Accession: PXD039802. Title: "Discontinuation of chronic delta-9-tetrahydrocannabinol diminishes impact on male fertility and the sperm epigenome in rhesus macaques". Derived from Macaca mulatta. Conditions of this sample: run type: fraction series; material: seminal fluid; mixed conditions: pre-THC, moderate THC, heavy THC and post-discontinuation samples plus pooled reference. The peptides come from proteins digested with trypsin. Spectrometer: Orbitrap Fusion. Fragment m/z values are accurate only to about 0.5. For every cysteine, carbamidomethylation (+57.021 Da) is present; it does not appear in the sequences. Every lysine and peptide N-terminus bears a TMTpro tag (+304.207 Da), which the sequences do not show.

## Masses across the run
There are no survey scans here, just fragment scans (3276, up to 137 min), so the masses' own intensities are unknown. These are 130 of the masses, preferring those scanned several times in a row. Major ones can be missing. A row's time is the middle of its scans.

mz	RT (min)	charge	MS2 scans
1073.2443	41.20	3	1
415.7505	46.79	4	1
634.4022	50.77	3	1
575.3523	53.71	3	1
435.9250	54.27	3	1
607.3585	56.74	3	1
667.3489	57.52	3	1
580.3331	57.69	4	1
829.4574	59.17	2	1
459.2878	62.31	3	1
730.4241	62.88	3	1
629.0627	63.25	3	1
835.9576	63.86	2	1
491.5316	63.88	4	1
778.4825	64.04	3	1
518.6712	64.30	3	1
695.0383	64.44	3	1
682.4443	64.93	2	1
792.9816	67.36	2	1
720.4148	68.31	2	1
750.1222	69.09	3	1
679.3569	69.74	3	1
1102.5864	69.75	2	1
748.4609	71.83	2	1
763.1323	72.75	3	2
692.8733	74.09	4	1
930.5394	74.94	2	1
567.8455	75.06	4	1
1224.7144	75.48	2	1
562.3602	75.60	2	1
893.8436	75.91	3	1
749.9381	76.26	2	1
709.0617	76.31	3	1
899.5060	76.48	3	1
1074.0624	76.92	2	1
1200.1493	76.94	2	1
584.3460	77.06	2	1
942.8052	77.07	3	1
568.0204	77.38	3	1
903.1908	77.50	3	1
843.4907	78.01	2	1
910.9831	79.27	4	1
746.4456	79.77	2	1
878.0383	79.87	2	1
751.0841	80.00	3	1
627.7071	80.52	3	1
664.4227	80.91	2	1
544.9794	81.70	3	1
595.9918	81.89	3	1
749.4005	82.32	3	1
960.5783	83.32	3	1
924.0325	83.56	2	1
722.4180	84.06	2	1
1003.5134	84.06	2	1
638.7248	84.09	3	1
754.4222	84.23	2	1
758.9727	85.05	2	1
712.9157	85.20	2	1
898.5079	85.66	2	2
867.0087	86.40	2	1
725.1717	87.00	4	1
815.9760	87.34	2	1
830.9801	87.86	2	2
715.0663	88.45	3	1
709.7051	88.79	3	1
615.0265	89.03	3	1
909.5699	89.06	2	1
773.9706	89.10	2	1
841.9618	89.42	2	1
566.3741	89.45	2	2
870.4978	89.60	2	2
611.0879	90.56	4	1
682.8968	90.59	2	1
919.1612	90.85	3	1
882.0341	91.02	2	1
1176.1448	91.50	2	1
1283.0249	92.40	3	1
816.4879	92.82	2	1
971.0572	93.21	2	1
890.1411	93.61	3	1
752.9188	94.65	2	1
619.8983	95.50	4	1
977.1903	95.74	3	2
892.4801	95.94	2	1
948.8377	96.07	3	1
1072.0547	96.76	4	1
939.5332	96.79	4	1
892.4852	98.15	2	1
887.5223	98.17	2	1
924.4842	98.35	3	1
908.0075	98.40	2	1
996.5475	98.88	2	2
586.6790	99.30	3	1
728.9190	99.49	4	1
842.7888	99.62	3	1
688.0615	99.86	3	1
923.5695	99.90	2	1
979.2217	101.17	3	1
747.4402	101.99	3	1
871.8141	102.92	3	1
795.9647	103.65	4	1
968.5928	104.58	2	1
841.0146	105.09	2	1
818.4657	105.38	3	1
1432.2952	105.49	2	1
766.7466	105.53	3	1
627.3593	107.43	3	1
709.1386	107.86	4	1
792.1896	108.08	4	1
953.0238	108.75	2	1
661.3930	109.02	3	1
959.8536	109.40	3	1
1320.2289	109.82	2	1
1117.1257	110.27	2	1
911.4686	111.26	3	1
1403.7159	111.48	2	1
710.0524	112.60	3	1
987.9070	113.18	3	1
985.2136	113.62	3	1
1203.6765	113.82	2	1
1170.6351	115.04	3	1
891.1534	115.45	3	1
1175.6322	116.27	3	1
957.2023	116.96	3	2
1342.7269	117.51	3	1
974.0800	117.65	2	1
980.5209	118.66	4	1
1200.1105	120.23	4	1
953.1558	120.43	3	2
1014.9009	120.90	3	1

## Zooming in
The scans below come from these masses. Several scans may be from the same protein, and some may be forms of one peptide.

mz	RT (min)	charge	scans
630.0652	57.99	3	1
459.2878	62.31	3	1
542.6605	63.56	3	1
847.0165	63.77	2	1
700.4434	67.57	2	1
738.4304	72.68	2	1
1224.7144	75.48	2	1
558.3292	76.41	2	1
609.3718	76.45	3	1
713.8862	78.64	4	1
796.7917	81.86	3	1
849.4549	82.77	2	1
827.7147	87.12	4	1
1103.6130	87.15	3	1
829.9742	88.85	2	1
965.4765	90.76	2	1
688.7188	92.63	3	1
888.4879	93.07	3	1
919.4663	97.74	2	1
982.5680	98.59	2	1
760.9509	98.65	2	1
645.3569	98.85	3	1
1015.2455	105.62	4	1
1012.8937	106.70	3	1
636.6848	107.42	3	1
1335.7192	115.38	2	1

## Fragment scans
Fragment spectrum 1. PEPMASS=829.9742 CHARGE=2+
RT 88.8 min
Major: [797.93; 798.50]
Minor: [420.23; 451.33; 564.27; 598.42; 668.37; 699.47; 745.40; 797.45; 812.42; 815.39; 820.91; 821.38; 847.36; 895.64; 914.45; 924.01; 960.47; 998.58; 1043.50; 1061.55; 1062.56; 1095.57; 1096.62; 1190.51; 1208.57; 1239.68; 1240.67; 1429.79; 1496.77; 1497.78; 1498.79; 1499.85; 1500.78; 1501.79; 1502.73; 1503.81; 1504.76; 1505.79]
Top hit: DGSPWLTFK
Confidence in the match: very strong
From: Prostate and testis expressed 1 (PATE1, F6V9X3)
Annotated peaks:
| m/z | ion |
|---|---|
| 598.42 | y2 |
| 1095.57 | y6 |
| 699.47 | y3 |
| 451.33 | y1 |
| 564.27 | b3 |
| 1239.68 | y8 |
| 960.47 | b6 |
| 1208.57 | b8 |
| 1061.55 | b7 |
| 820.91 | parent-18^2 |
| 847.36 | b5 |
| 812.42 | y4 |
| 1096.62 | y6+i |
| 420.23 | b1 |
| 1190.51 | b8-18 |
| 1062.56 | b7+i |
| 1240.67 | y8+i |
| 998.58 | y5 |
| 1043.50 | b7-18 |

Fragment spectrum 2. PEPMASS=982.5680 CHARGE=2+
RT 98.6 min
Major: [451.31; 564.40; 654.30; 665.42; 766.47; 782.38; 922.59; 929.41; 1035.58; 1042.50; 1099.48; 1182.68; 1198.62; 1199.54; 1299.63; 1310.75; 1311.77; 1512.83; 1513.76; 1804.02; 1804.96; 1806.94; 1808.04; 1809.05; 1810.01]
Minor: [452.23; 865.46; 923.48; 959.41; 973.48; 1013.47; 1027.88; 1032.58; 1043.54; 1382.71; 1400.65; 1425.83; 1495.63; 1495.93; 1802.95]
Top hit: FSDGAFLGVTTLK
Confidence in the match: very strong
From: Chondroadherin (CHAD, A0A5F8A6P0)
Annotated peaks:
| m/z | ion |
|---|---|
| 1310.75 | y10 |
| 654.30 | b3 |
| 766.47 | y4 |
| 1198.62 | b9 |
| 1042.50 | b7 |
| 922.59 | y6 |
| 451.31 | y1 |
| 929.41 | b6 |
| 1512.83 | y12 |
| 1035.58 | y7 |
| 1099.48 | b8 |
| 1311.77 | y10+i |
| 564.40 | y2 |
| 665.42 | y3 |
| 1182.68 | y8 |
| 782.38 | b5 |
| 1299.63 | b10 |
| 1199.54 | b9+i |
| 452.23 | b1 |
| 923.48 | y6+i |
| 1382.71 | b11-18 |
| 973.48 | parent-18^2 |
| 1043.54 | b7+i |
| 865.46 | y5 |
| 1400.65 | b11 |
| 1425.83 | y11 |

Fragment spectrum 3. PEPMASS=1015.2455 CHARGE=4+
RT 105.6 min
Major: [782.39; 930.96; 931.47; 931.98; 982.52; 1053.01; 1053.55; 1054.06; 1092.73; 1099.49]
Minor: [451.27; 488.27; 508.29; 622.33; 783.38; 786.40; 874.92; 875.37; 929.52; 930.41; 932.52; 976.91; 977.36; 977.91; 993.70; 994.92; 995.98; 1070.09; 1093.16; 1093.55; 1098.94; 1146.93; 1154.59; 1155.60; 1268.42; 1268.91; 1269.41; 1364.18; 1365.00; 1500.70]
Top hit: no confident match

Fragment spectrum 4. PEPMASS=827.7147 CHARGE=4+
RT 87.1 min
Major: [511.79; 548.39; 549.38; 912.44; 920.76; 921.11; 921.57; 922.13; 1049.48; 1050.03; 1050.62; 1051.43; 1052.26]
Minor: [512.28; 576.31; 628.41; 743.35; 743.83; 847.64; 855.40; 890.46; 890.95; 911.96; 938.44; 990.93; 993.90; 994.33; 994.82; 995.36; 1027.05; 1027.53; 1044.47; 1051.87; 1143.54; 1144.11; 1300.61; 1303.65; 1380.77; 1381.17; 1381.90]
Top hit: KIGDEYFTFITECKDPK
Confidence in the match: strong
From: T-complex protein 1 subunit gamma (CCT3, G7MDZ6)
Annotated peaks:
| m/z | ion |
|---|---|
| 548.39 | y2 |
| 921.11 | b15^3 |
| 511.79 | b4^2 |
| 549.38 | y2+i |
| 912.44 | b10^2 |
| 855.40 | b9^2 |
| 576.31 | b5^2 |
| 743.35 | y7^2 |
| 628.41 | y5^2 |
| 1027.53 | b12^2 |
| 1143.54 | y13^2 |
| 1380.77 | b15^2 |

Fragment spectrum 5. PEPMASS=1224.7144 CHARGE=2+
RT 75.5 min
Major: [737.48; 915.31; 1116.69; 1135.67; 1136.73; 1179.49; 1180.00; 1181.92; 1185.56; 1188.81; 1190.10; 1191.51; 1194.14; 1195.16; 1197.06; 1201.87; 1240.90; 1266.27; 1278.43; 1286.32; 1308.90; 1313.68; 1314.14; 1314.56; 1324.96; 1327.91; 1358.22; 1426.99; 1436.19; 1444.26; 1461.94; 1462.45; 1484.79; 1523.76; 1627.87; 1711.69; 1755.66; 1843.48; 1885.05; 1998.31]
Top hit: KAGVFSDLSNQELK
Confidence in the match: very strong
From: Amine oxidase (EGK_14339, G7MNG0)
Annotated peaks:
| m/z | ion |
|---|---|
| 1313.68 | b7 |
| 1135.67 | y7 |
| 737.48 | b1 |
| 1998.31 | b13 |
| 1426.99 | b8 |
| 1136.73 | y7+i |
| 1484.79 | y10 |
| 1711.69 | y13 |
| 1885.05 | b12 |
| 1627.87 | b10 |

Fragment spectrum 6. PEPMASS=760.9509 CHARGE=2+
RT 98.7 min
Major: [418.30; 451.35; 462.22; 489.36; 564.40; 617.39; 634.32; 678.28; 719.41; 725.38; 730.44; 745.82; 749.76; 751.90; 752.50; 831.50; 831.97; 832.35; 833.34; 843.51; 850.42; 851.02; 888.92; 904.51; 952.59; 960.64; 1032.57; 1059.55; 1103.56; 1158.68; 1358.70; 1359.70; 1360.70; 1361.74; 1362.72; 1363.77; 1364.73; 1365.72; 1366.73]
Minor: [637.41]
Top hit: LAQLLSEVSTR
Confidence in the match: very strong
From: KIAA1549 (KIAA1549, F7HS00)
Annotated peaks:
| m/z | ion |
|---|---|
| 1103.56 | y10 |
| 617.39 | b3 |
| 843.51 | b5 |
| 730.44 | b4 |
| 462.22 | y4 |
| 418.30 | b1 |
| 1059.55 | b7 |
| 751.90 | parent-18^2 |
| 1032.57 | y9 |
| 678.28 | y6 |
| 1158.68 | b8 |
| 904.51 | y8 |
| 489.36 | b2 |

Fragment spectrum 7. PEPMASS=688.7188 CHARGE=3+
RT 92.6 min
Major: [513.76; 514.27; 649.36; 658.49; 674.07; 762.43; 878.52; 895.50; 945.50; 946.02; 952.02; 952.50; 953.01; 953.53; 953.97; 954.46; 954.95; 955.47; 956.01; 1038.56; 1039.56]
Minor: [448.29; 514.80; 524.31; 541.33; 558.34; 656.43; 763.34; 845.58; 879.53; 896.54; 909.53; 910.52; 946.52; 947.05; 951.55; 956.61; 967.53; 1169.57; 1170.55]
Top hit: ALCLFEMPTGVPLRR
Confidence in the match: very strong
From: Amine oxidase (EGK_14339, G7MNG0)
Annotated peaks:
| m/z | ion |
|---|---|
| 513.76 | y9^2 |
| 1038.56 | b6 |
| 762.43 | b4 or b11^2 |
| 1039.56 | b6+i |
| 878.52 | y8-17 |
| 945.50 | b14^2 |
| 895.50 | y8 |
| 649.36 | b3 |
| 1169.57 | b7 |
| 879.53 | y8-17+i |
| 541.33 | y4 |
| 524.31 | y4-17 |
| 909.53 | b5 |
| 896.54 | y8+i |
| 448.29 | y8^2 |
| 1170.55 | b7+i |
| 910.52 | b5+i |

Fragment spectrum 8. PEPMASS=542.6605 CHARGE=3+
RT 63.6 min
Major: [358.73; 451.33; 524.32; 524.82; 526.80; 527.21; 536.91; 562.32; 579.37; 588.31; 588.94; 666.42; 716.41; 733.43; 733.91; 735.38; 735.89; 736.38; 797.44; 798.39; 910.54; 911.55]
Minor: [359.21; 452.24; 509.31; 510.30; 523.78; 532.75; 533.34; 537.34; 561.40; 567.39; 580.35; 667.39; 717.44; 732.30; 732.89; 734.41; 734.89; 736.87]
Top hit: VYVMLHQK
Confidence in the match: very strong
From: Zona pellucida binding protein (ZPBP, A0A5F7Z7R6)
Annotated peaks:
| m/z | ion |
|---|---|
| 579.37 | y2 |
| 910.54 | b5 |
| 451.33 | y1 |
| 536.91 | parent-18^3 |
| 797.44 | b4 |
| 588.31 | b7^2 |
| 524.32 | b6^2 |
| 911.55 | b5+i |
| 716.41 | y3 |
| 358.73 | y3^2 |
| 666.42 | b3 |
| 798.39 | b4+i |
| 580.35 | y2+i |
| 561.40 | y2-18 |
| 452.24 | y1+i |
| 717.44 | y3+i |
| 667.39 | b3+i |
| 567.39 | b2 |

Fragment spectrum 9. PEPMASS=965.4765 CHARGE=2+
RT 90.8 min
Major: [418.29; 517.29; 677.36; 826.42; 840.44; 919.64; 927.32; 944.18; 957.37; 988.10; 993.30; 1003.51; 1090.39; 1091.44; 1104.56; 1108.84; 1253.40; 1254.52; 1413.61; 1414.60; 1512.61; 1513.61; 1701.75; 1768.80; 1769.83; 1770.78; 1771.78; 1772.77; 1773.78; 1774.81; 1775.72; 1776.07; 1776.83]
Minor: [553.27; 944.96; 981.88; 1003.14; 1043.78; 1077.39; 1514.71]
Top hit: LVCYYTSWSQYR
Confidence in the match: very strong
From: Chitinase-3-like protein 1 (EGK_01783, A0A8J8YDZ9)
Annotated peaks:
| m/z | ion |
|---|---|
| 1413.61 | y10 |
| 1414.60 | y10+i |
| 1512.61 | y11 |
| 1513.61 | y11+i |
| 418.29 | b1 |
| 927.32 | y7 |
| 517.29 | b2 |
| 1003.51 | b5 |
| 1253.40 | y9 |
| 957.37 | parent-17^2 |
| 840.44 | b4 |
| 677.36 | b3 |
| 1254.52 | y9+i |
| 1090.39 | y8 |
| 1104.56 | b6 |
| 826.42 | y6 |
| 553.27 | y4 |

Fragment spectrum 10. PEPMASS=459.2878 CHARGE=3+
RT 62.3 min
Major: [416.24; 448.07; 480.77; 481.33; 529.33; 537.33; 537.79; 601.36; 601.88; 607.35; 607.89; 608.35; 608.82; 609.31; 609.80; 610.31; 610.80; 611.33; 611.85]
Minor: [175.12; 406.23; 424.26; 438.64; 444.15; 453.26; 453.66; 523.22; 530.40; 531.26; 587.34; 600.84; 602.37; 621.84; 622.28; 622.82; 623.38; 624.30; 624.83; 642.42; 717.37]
Top hit: RSWLIIQR
Confidence in the match: very strong
From: Amine oxidase (EGK_14339, G7MNG0)
Annotated peaks:
| m/z | ion |
|---|---|
| 601.36 | b7^2 |
| 529.33 | y4 |
| 537.33 | b6^2 |
| 480.77 | b5^2 |
| 416.24 | y3 |
| 642.42 | y5 |
| 453.66 | parent-18^3 |
| 717.37 | b3-17 |
| 530.40 | y4+i |
| 424.26 | b4^2 |
| 175.12 | y1 |

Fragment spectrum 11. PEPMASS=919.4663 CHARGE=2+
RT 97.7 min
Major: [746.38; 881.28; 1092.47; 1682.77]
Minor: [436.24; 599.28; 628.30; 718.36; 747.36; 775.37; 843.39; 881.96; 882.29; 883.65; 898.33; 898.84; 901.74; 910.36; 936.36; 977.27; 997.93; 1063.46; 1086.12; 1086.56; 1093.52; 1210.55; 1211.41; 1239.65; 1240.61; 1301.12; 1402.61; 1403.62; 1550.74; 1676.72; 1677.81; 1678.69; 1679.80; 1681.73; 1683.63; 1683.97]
Top hit: MYFPGYFPNELR
Confidence in the match: very strong
From: IZUMO family member 4 (IZUMO4, F6RDJ1)
Annotated peaks:
| m/z | ion |
|---|---|
| 1092.47 | y9 |
| 746.38 | b3 |
| 1210.55 | b7 |
| 1402.61 | y11 |
| 1239.65 | y10 |
| 599.28 | b2 |
| 436.24 | b1 |
| 910.36 | parent-18^2 |
| 1093.52 | y9+i |
| 1063.46 | b6 |
| 718.36 | a3 |
| 1240.61 | y10+i |
| 628.30 | y5 |
| 747.36 | b3+i |
| 1550.74 | b10 |
| 775.37 | y6 |
| 1211.41 | b7+i |
| 843.39 | b4 |

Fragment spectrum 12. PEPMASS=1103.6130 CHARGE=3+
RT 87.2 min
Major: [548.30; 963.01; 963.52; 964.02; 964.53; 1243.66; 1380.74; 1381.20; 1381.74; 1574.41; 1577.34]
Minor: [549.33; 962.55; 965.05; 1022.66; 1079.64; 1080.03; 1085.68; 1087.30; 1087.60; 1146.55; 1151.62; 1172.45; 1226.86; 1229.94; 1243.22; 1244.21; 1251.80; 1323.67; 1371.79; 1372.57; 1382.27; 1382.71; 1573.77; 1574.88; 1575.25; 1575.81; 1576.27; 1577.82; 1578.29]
Top hit: KIGDEYFTFITECKDPK picked at isotope +1
Confidence in the match: moderate
From: T-complex protein 1 subunit gamma (CCT3, G7MDZ6), if the peptide is right
Annotated peaks:
| m/z | ion |
|---|---|
| 1381.20 | b15^2 |
| 548.30 | y2 |
| 963.01 | b11^2 |
| 549.33 | y2+i |
| 1323.67 | b14^2 |
| 1022.66 | b4 |
| 1229.94 | y15^2 |
| 1371.79 | b15-18^2 |
| 1151.62 | b5 |

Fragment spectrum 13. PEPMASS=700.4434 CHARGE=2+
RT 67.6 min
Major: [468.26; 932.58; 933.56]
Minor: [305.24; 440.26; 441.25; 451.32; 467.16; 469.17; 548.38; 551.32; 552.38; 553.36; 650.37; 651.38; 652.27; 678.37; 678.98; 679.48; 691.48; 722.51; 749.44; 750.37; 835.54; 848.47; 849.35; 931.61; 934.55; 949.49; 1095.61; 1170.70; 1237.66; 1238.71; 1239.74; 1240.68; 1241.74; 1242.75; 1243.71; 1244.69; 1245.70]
Top hit: YPLAVTK
Confidence in the match: very strong
From: Amine oxidase (EGK_14339, G7MNG0)
Annotated peaks:
| m/z | ion |
|---|---|
| 932.58 | y6 |
| 468.26 | b1 |
| 933.56 | y6+i |
| 552.38 | y2 |
| 848.47 | b5 |
| 722.51 | y4 |
| 440.26 | a1 |
| 749.44 | b4 |
| 651.38 | y3 |
| 678.37 | b3 |
| 451.32 | y1 |
| 469.17 | b1+i |
| 931.61 | b6-18 |
| 949.49 | b6 |
| 691.48 | parent-18^2 |
| 652.27 | y3+i |
| 849.35 | b5+i |
| 553.36 | y2+i |
| 650.37 | a3 |
| 750.37 | b4+i |
| 835.54 | y5 |

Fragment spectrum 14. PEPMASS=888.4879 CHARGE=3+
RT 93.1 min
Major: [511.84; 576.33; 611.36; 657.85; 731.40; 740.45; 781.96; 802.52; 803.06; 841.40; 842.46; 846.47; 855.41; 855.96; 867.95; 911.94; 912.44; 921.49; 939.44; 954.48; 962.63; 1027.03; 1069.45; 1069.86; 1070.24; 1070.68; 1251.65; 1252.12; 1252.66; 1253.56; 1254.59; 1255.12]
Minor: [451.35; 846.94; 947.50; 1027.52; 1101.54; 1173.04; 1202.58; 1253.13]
Compared with scan 4, the neutral mass is about 644.39 Da lighter. Recurring here: scan 4's b4^2, b5^2, b9^2, b10^2 and b12^2.
Top hit: KIGDEYFTFITECK
Confidence in the match: very strong
From: T-complex protein 1 subunit gamma (CCT3, G7MDZ6)
Annotated peaks:
| m/z | ion |
|---|---|
| 841.40 | y4 |
| 911.94 | b10^2 |
| 855.41 | b9^2 |
| 611.36 | y2 |
| 511.84 | b4^2 |
| 842.46 | y4+i |
| 962.63 | b11^2 |
| 1027.03 | b12^2 |
| 954.48 | y5 |
| 740.45 | y3 |
| 781.96 | b8^2 |
| 731.40 | b7^2 |
| 657.85 | b6^2 |
| 576.33 | b5^2 |
| 451.35 | y1 |
| 1101.54 | y6 |
| 846.94 | b9-17^2 or b9-18^2 |
| 1202.58 | y7 |

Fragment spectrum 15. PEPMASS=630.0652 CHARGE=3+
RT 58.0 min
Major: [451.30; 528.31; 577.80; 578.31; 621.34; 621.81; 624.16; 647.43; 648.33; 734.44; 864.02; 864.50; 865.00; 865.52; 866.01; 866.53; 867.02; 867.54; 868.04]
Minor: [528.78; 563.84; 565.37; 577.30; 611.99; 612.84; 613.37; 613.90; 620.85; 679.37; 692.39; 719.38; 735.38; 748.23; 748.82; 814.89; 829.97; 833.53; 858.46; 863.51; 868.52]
Top hit: KGNFVSPVK
Confidence in the match: very strong
From: Pro-cathepsin H (CTSH, F6R7P5)
Annotated peaks:
| m/z | ion |
|---|---|
| 577.80 | b5^2 |
| 734.44 | y4 |
| 621.34 | b6^2 |
| 647.43 | y3 |
| 528.31 | b4^2 |
| 624.16 | parent-18^3 |
| 451.30 | y1 |
| 648.33 | y3+i |
| 735.38 | y4+i |
| 833.53 | y5 |
| 719.38 | b8^2 |

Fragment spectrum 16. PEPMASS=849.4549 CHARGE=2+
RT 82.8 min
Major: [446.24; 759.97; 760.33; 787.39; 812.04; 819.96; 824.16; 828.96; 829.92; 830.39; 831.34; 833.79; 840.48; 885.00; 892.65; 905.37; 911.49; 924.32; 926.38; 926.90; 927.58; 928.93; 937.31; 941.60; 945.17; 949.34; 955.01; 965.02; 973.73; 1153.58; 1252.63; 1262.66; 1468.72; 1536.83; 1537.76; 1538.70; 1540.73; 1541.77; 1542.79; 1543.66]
Top hit: MGMYPGVLVPSSR
Confidence in the match: strong
From: Arylsulfatase A (ARSA, A0A5F7ZYP7)
Annotated peaks:
| m/z | ion |
|---|---|
| 911.49 | y9 |
| 787.39 | b4 |
| 1262.66 | y12 |
| 840.48 | parent-18^2 |
| 1252.63 | b9 |
| 446.24 | y4 |
| 941.60 | b6 |
| 1153.58 | b8 |

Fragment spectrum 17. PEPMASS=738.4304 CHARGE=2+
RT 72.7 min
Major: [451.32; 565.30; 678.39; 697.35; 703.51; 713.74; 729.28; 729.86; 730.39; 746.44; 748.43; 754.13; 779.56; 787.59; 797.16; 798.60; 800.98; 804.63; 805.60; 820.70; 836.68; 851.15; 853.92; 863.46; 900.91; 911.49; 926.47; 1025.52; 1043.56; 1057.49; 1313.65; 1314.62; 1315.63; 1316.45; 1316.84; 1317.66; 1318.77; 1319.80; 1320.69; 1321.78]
Top hit: NMFTINK
Confidence in the match: very strong
From: Cadherin-1 (CDH1, F7H4U0)
Annotated peaks:
| m/z | ion |
|---|---|
| 565.30 | y2 |
| 729.28 | parent-18^2 |
| 697.35 | b3 |
| 779.56 | y4 |
| 911.49 | b5 |
| 451.32 | y1 |
| 1025.52 | b6 |
| 678.39 | y3 |
| 1057.49 | y6 |
| 926.47 | y5 |

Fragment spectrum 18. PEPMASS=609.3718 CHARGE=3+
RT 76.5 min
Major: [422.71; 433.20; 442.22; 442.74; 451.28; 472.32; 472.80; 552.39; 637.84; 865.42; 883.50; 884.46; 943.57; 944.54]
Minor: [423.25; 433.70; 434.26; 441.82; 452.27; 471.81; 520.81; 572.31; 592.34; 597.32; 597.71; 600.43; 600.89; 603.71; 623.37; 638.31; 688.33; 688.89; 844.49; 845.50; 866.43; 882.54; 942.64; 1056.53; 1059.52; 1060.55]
Top hit: ILGQQVPYATK
Confidence in the match: very strong
From: Chitinase-3-like protein 1 (EGK_01783, A0A8J8YDZ9)
Annotated peaks:
| m/z | ion |
|---|---|
| 472.32 | b6^2 |
| 943.57 | b6 |
| 442.22 | y5^2 |
| 883.50 | y5 |
| 637.84 | b9^2 |
| 552.39 | y2 |
| 944.54 | b6+i |
| 422.71 | b5^2 |
| 433.20 | y5-18^2 or y1-18 |
| 884.46 | y5+i |
| 451.28 | y1 |
| 688.89 | b10^2 |
| 844.49 | b5 |
| 623.37 | y3 |
| 520.81 | b7^2 |
| 845.50 | b5+i |
| 452.27 | y1+i |

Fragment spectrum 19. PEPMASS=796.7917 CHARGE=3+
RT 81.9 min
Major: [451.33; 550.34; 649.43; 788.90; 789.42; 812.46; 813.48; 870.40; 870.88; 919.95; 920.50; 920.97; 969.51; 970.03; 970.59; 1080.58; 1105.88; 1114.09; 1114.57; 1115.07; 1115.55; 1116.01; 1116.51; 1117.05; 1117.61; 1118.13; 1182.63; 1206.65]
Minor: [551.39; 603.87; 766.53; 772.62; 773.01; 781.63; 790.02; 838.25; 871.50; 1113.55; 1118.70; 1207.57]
Top hit: YVRPICLPGTDYVVK
Confidence in the match: strong
From: Probable threonine protease PRSS50 (PRSS50, A0A5F7ZGK0)
Annotated peaks:
| m/z | ion |
|---|---|
| 550.34 | y2 |
| 812.46 | y4 |
| 789.42 | b11^2 |
| 919.95 | b13^2 |
| 451.33 | y1 |
| 870.88 | b12^2 |
| 813.48 | y4+i |
| 969.51 | b14^2 |
| 649.43 | y3 |
| 1182.63 | y8 |
| 1206.65 | b7 |
| 603.87 | b7^2 |
| 551.39 | y2+i |
| 1207.57 | b7+i |

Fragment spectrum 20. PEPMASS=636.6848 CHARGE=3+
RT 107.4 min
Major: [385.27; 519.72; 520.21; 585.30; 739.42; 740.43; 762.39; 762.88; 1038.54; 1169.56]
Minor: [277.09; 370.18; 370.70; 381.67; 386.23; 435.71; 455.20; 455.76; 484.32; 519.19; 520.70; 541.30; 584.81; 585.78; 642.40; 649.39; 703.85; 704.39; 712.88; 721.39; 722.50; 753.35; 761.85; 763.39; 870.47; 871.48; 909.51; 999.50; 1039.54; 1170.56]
Compared with scan 7, this peptide measures about 156.10 Da lighter. Recurring here: that scan's b3, b5, b6 and b7. Shifted by that mass, divided by the ion's charge: scan 7's y4 to 385.27 (y3 here), y8 to 739.42 (y7 here), y8^2 to 370.18 (y7^2 here), y9^2 to 435.71 (y8^2 here).
Top hit: ALCLFEMPTGVPLR
Confidence in the match: very strong
From: Amine oxidase (EGK_14339, G7MNG0)
Annotated peaks:
| m/z | ion |
|---|---|
| 739.42 | y7 |
| 519.72 | b6^2 |
| 585.30 | b7^2 |
| 762.88 | b11^2 |
| 385.27 | y3 |
| 740.43 | y7+i |
| 1038.54 | b6 |
| 1169.56 | b7 |
| 455.20 | b5^2 |
| 370.18 | y7^2 |
| 703.85 | b10-18^2 |
| 870.47 | y8 |
| 1170.56 | b7+i |
| 541.30 | y5 |
| 721.39 | y7-18 |
| 435.71 | y8^2 |
| 999.50 | y9 |
| 649.39 | b3 |
| 386.23 | y3+i |
| 1039.54 | b6+i |
| 484.32 | y4 |
| 642.40 | y6 |
| 712.88 | b10^2 |
| 381.67 | b4^2 |
| 753.35 | b11-18^2 |
| 909.51 | b5 |
| 871.48 | y8+i |
| 722.50 | y7-18+i |

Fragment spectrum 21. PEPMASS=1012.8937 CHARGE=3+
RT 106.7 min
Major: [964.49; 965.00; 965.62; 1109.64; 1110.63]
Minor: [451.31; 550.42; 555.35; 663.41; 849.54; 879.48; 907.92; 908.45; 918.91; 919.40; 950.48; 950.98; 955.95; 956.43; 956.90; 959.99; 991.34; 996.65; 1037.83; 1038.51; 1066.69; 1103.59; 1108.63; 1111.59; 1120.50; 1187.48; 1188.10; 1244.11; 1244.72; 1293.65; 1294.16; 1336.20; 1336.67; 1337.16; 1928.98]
Top hit: VNHAVLAVGYGEENGIPYWIVK
Confidence in the match: strong
From: Pro-cathepsin H (CTSH, F6R7P5)
Annotated peaks:
| m/z | ion |
|---|---|
| 1109.64 | y6 |
| 964.49 | b16^2 |
| 1110.63 | y6+i |
| 907.92 | b15^2 |
| 451.31 | y1 |
| 1294.16 | b21^2 |
| 1108.63 | b8 |
| 550.42 | y2 |
| 1188.10 | b19^2 |
| 663.41 | y3 |
| 1244.11 | b20^2 |
| 849.54 | y4 |
| 879.48 | b14^2 |
| 1928.98 | y14 |

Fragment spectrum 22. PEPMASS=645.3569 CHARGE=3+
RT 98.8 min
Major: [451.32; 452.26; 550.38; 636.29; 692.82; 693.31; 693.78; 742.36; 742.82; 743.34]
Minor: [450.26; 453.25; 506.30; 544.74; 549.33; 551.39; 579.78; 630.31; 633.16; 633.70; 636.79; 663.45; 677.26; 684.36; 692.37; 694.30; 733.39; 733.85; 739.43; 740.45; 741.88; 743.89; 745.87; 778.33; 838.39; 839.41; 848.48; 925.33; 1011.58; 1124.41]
Top hit: FSSGYYDFLVK
Confidence in the match: very strong
From: Dolichyl-diphosphooligosaccharide--protein glycosyltransferase subunit 2 (EGK_02436, G7N4W8)
Annotated peaks:
| m/z | ion |
|---|---|
| 451.32 | y1 |
| 692.82 | b9^2 |
| 742.82 | b10^2 |
| 550.38 | y2 |
| 636.29 | b8^2 |
| 551.39 | y2+i |
| 741.88 | y10^2 |
| 663.45 | y3 |
| 544.74 | y6^2 |
| 1124.41 | b7 |

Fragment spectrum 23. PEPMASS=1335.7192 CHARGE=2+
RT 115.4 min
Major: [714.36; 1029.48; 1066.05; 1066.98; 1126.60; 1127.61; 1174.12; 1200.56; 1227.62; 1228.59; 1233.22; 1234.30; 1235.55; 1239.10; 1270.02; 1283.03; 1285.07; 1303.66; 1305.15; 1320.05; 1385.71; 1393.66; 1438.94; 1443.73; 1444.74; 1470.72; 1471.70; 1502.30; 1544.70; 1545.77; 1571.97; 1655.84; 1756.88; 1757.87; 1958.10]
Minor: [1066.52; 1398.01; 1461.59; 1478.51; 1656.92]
Top hit: VFYSITGQGADTPPVGVFIIER
Confidence in the match: strong
From: Cadherin-1 (CDH1, F7H4U0)
Annotated peaks:
| m/z | ion |
|---|---|
| 1227.62 | y11 |
| 1126.60 | y10 |
| 1443.73 | b11 |
| 1127.61 | y10+i |
| 1228.59 | y11+i |
| 1544.70 | b12 |
| 1444.74 | b11+i |
| 1029.48 | y9 |
| 1545.77 | b12+i |
| 1756.88 | y17 |
| 1470.72 | y14 |
| 1471.70 | y14+i |
| 1655.84 | y16 |
| 1200.56 | b8 |
| 714.36 | b3 |
| 1757.87 | y17+i |
| 1656.92 | y16+i |

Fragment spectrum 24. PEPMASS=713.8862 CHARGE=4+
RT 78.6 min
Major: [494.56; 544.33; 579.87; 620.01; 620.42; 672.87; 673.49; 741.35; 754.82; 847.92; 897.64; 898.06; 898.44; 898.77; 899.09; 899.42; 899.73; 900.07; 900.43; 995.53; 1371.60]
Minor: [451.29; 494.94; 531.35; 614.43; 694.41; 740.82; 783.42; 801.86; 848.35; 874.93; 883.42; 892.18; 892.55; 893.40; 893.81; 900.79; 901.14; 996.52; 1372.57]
Top hit: LIYWDCTDHGEAFGKK
Confidence in the match: very strong
From: Binder of sperm protein homolog 1 (A0A5F8AV76)
Annotated peaks:
| m/z | ion |
|---|---|
| 672.87 | y7^2 |
| 620.01 | y11^3 |
| 494.56 | y8^3 |
| 995.53 | b5 |
| 579.87 | y5^2 |
| 741.35 | y8^2 |
| 544.33 | y4^2 |
| 1371.60 | b8 |
| 754.82 | b9^2 |
| 847.92 | b11^2 |
| 694.41 | b3 |
| 531.35 | b2 |
| 883.42 | b12^2 or y2 |
| 783.42 | b10^2 |
| 996.52 | b5+i |
| 1372.57 | b8+i |
| 451.29 | y1 |

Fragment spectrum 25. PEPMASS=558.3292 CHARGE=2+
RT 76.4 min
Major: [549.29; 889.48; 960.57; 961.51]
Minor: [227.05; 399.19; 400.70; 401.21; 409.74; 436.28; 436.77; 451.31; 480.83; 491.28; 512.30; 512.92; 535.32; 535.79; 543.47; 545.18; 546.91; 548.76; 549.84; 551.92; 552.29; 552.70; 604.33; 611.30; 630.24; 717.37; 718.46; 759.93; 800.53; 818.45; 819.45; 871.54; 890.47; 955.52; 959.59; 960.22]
Top hit: WILTAAH
Confidence in the match: strong
From: Probable threonine protease PRSS50 (PRSS50, A0A5F7ZGK0)
Annotated peaks:
| m/z | ion |
|---|---|
| 960.57 | b6 |
| 549.29 | parent-18^2 |
| 961.51 | b6+i |
| 889.48 | b5 |
| 717.37 | b3 |
| 818.45 | b4 |
| 871.54 | b5-18 |
| 604.33 | b2 |
| 491.28 | b1 |
| 800.53 | b4-18 |
| 890.47 | b5+i |
| 819.45 | b4+i |
| 399.19 | y4 |
| 227.05 | y2 |
| 718.46 | b3+i |
| 512.30 | y5 |

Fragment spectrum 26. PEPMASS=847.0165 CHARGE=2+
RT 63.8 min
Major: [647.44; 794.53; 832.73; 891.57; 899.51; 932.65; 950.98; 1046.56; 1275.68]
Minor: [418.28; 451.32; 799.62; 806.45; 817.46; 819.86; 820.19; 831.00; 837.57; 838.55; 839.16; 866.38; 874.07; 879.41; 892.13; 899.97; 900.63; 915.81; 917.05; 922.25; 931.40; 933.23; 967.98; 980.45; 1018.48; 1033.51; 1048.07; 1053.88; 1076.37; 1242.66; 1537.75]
Top hit: IVGSTHFPVK
Confidence in the match: very strong
From: Zona pellucida binding protein (ZPBP, A0A5F7Z7R6)
Annotated peaks:
| m/z | ion |
|---|---|
| 647.44 | y3 |
| 1046.56 | b7 |
| 794.53 | y4 |
| 1275.68 | y9 |
| 899.51 | b6 |
| 1242.66 | b9 |
| 451.32 | y1 |
| 418.28 | b1 |

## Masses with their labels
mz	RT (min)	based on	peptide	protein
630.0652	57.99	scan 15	KGNFVSPVK	CTSH
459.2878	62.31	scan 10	RSWLIIQR	Amine oxidase (G7MNG0)
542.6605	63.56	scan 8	VYVMLHQK	ZPBP
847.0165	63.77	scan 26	IVGSTHFPVK	ZPBP
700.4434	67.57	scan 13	YPLAVTK	Amine oxidase (G7MNG0)
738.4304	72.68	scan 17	NMFTINK	CDH1
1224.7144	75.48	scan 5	KAGVFSDLSNQELK	Amine oxidase (G7MNG0)
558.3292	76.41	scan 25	WILTAAH	PRSS50
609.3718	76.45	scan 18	ILGQQVPYATK	Chitinase-3-like protein 1 (A0A8J8YDZ9)
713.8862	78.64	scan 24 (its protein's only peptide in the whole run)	LIYWDCTDHGEAFGKK	Binder of sperm protein homolog 1 (A0A5F8AV76) (rests on one peptide)
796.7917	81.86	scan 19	YVRPICLPGTDYVVK	PRSS50
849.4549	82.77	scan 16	MGMYPGVLVPSSR	ARSA
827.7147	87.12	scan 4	KIGDEYFTFITECKDPK	CCT3
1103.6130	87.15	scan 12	KIGDEYFTFITECKDPK picked at isotope +1 (uncertain)	CCT3, if the peptide is right
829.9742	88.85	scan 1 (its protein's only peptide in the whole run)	DGSPWLTFK	PATE1 (rests on one peptide)
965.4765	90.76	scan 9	LVCYYTSWSQYR	Chitinase-3-like protein 1 (A0A8J8YDZ9)
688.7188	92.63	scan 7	ALCLFEMPTGVPLRR	Amine oxidase (G7MNG0)
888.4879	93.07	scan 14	KIGDEYFTFITECK	CCT3
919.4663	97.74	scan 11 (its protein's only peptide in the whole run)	MYFPGYFPNELR	IZUMO4 (rests on one peptide)
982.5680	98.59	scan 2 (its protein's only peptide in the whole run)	FSDGAFLGVTTLK	CHAD (rests on one peptide)
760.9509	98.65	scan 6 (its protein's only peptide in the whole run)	LAQLLSEVSTR	KIAA1549 (F7HS00) (rests on one peptide)
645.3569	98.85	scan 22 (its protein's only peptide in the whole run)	FSSGYYDFLVK	Dolichyl-diphosphooligosaccharide--protein glycosyltransferase subunit 2 (G7N4W8) (rests on one peptide)
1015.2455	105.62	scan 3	unassigned	-
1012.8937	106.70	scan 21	VNHAVLAVGYGEENGIPYWIVK	CTSH
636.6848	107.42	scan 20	ALCLFEMPTGVPLR	Amine oxidase (G7MNG0)
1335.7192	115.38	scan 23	VFYSITGQGADTPPVGVFIIER	CDH1

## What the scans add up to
- Scans 4 and 14: 2 peptides of T-complex protein 1 subunit gamma (CCT3, G7MDZ6). These scans cover residues 354-370 of its 545 residues. Scan 12 may belong here too.
- Scans 5, 7, 10, 13 and 20: 5 peptides of Amine oxidase (EGK_14339, G7MNG0). These scans cover residues 33-46, 202-209, 419-433 and 624-630 of its 755 residues.
- Scans 8 and 26: 2 peptides of Zona pellucida binding protein (ZPBP, A0A5F7Z7R6). These scans cover residues 62-79 of its 370 residues.
- Scans 9 and 18: 2 peptides of Chitinase-3-like protein 1 (EGK_01783, A0A8J8YDZ9). These scans cover residues 24-35 and 311-321 of its 383 residues.
- Scans 15 and 21: 2 peptides of Pro-cathepsin H (CTSH, F6R7P5). These scans cover residues 125-133 and 279-300 of its 335 residues.
- Scans 17 and 23: 2 peptides of Cadherin-1 (CDH1, F7H4U0). These scans cover residues 188-209 and 315-321 of its 882 residues.
- Scans 19 and 25: 2 peptides of Probable threonine protease PRSS50 (PRSS50, A0A5F7ZGK0). These scans cover residues 77-83 and 468-482 of its 632 residues.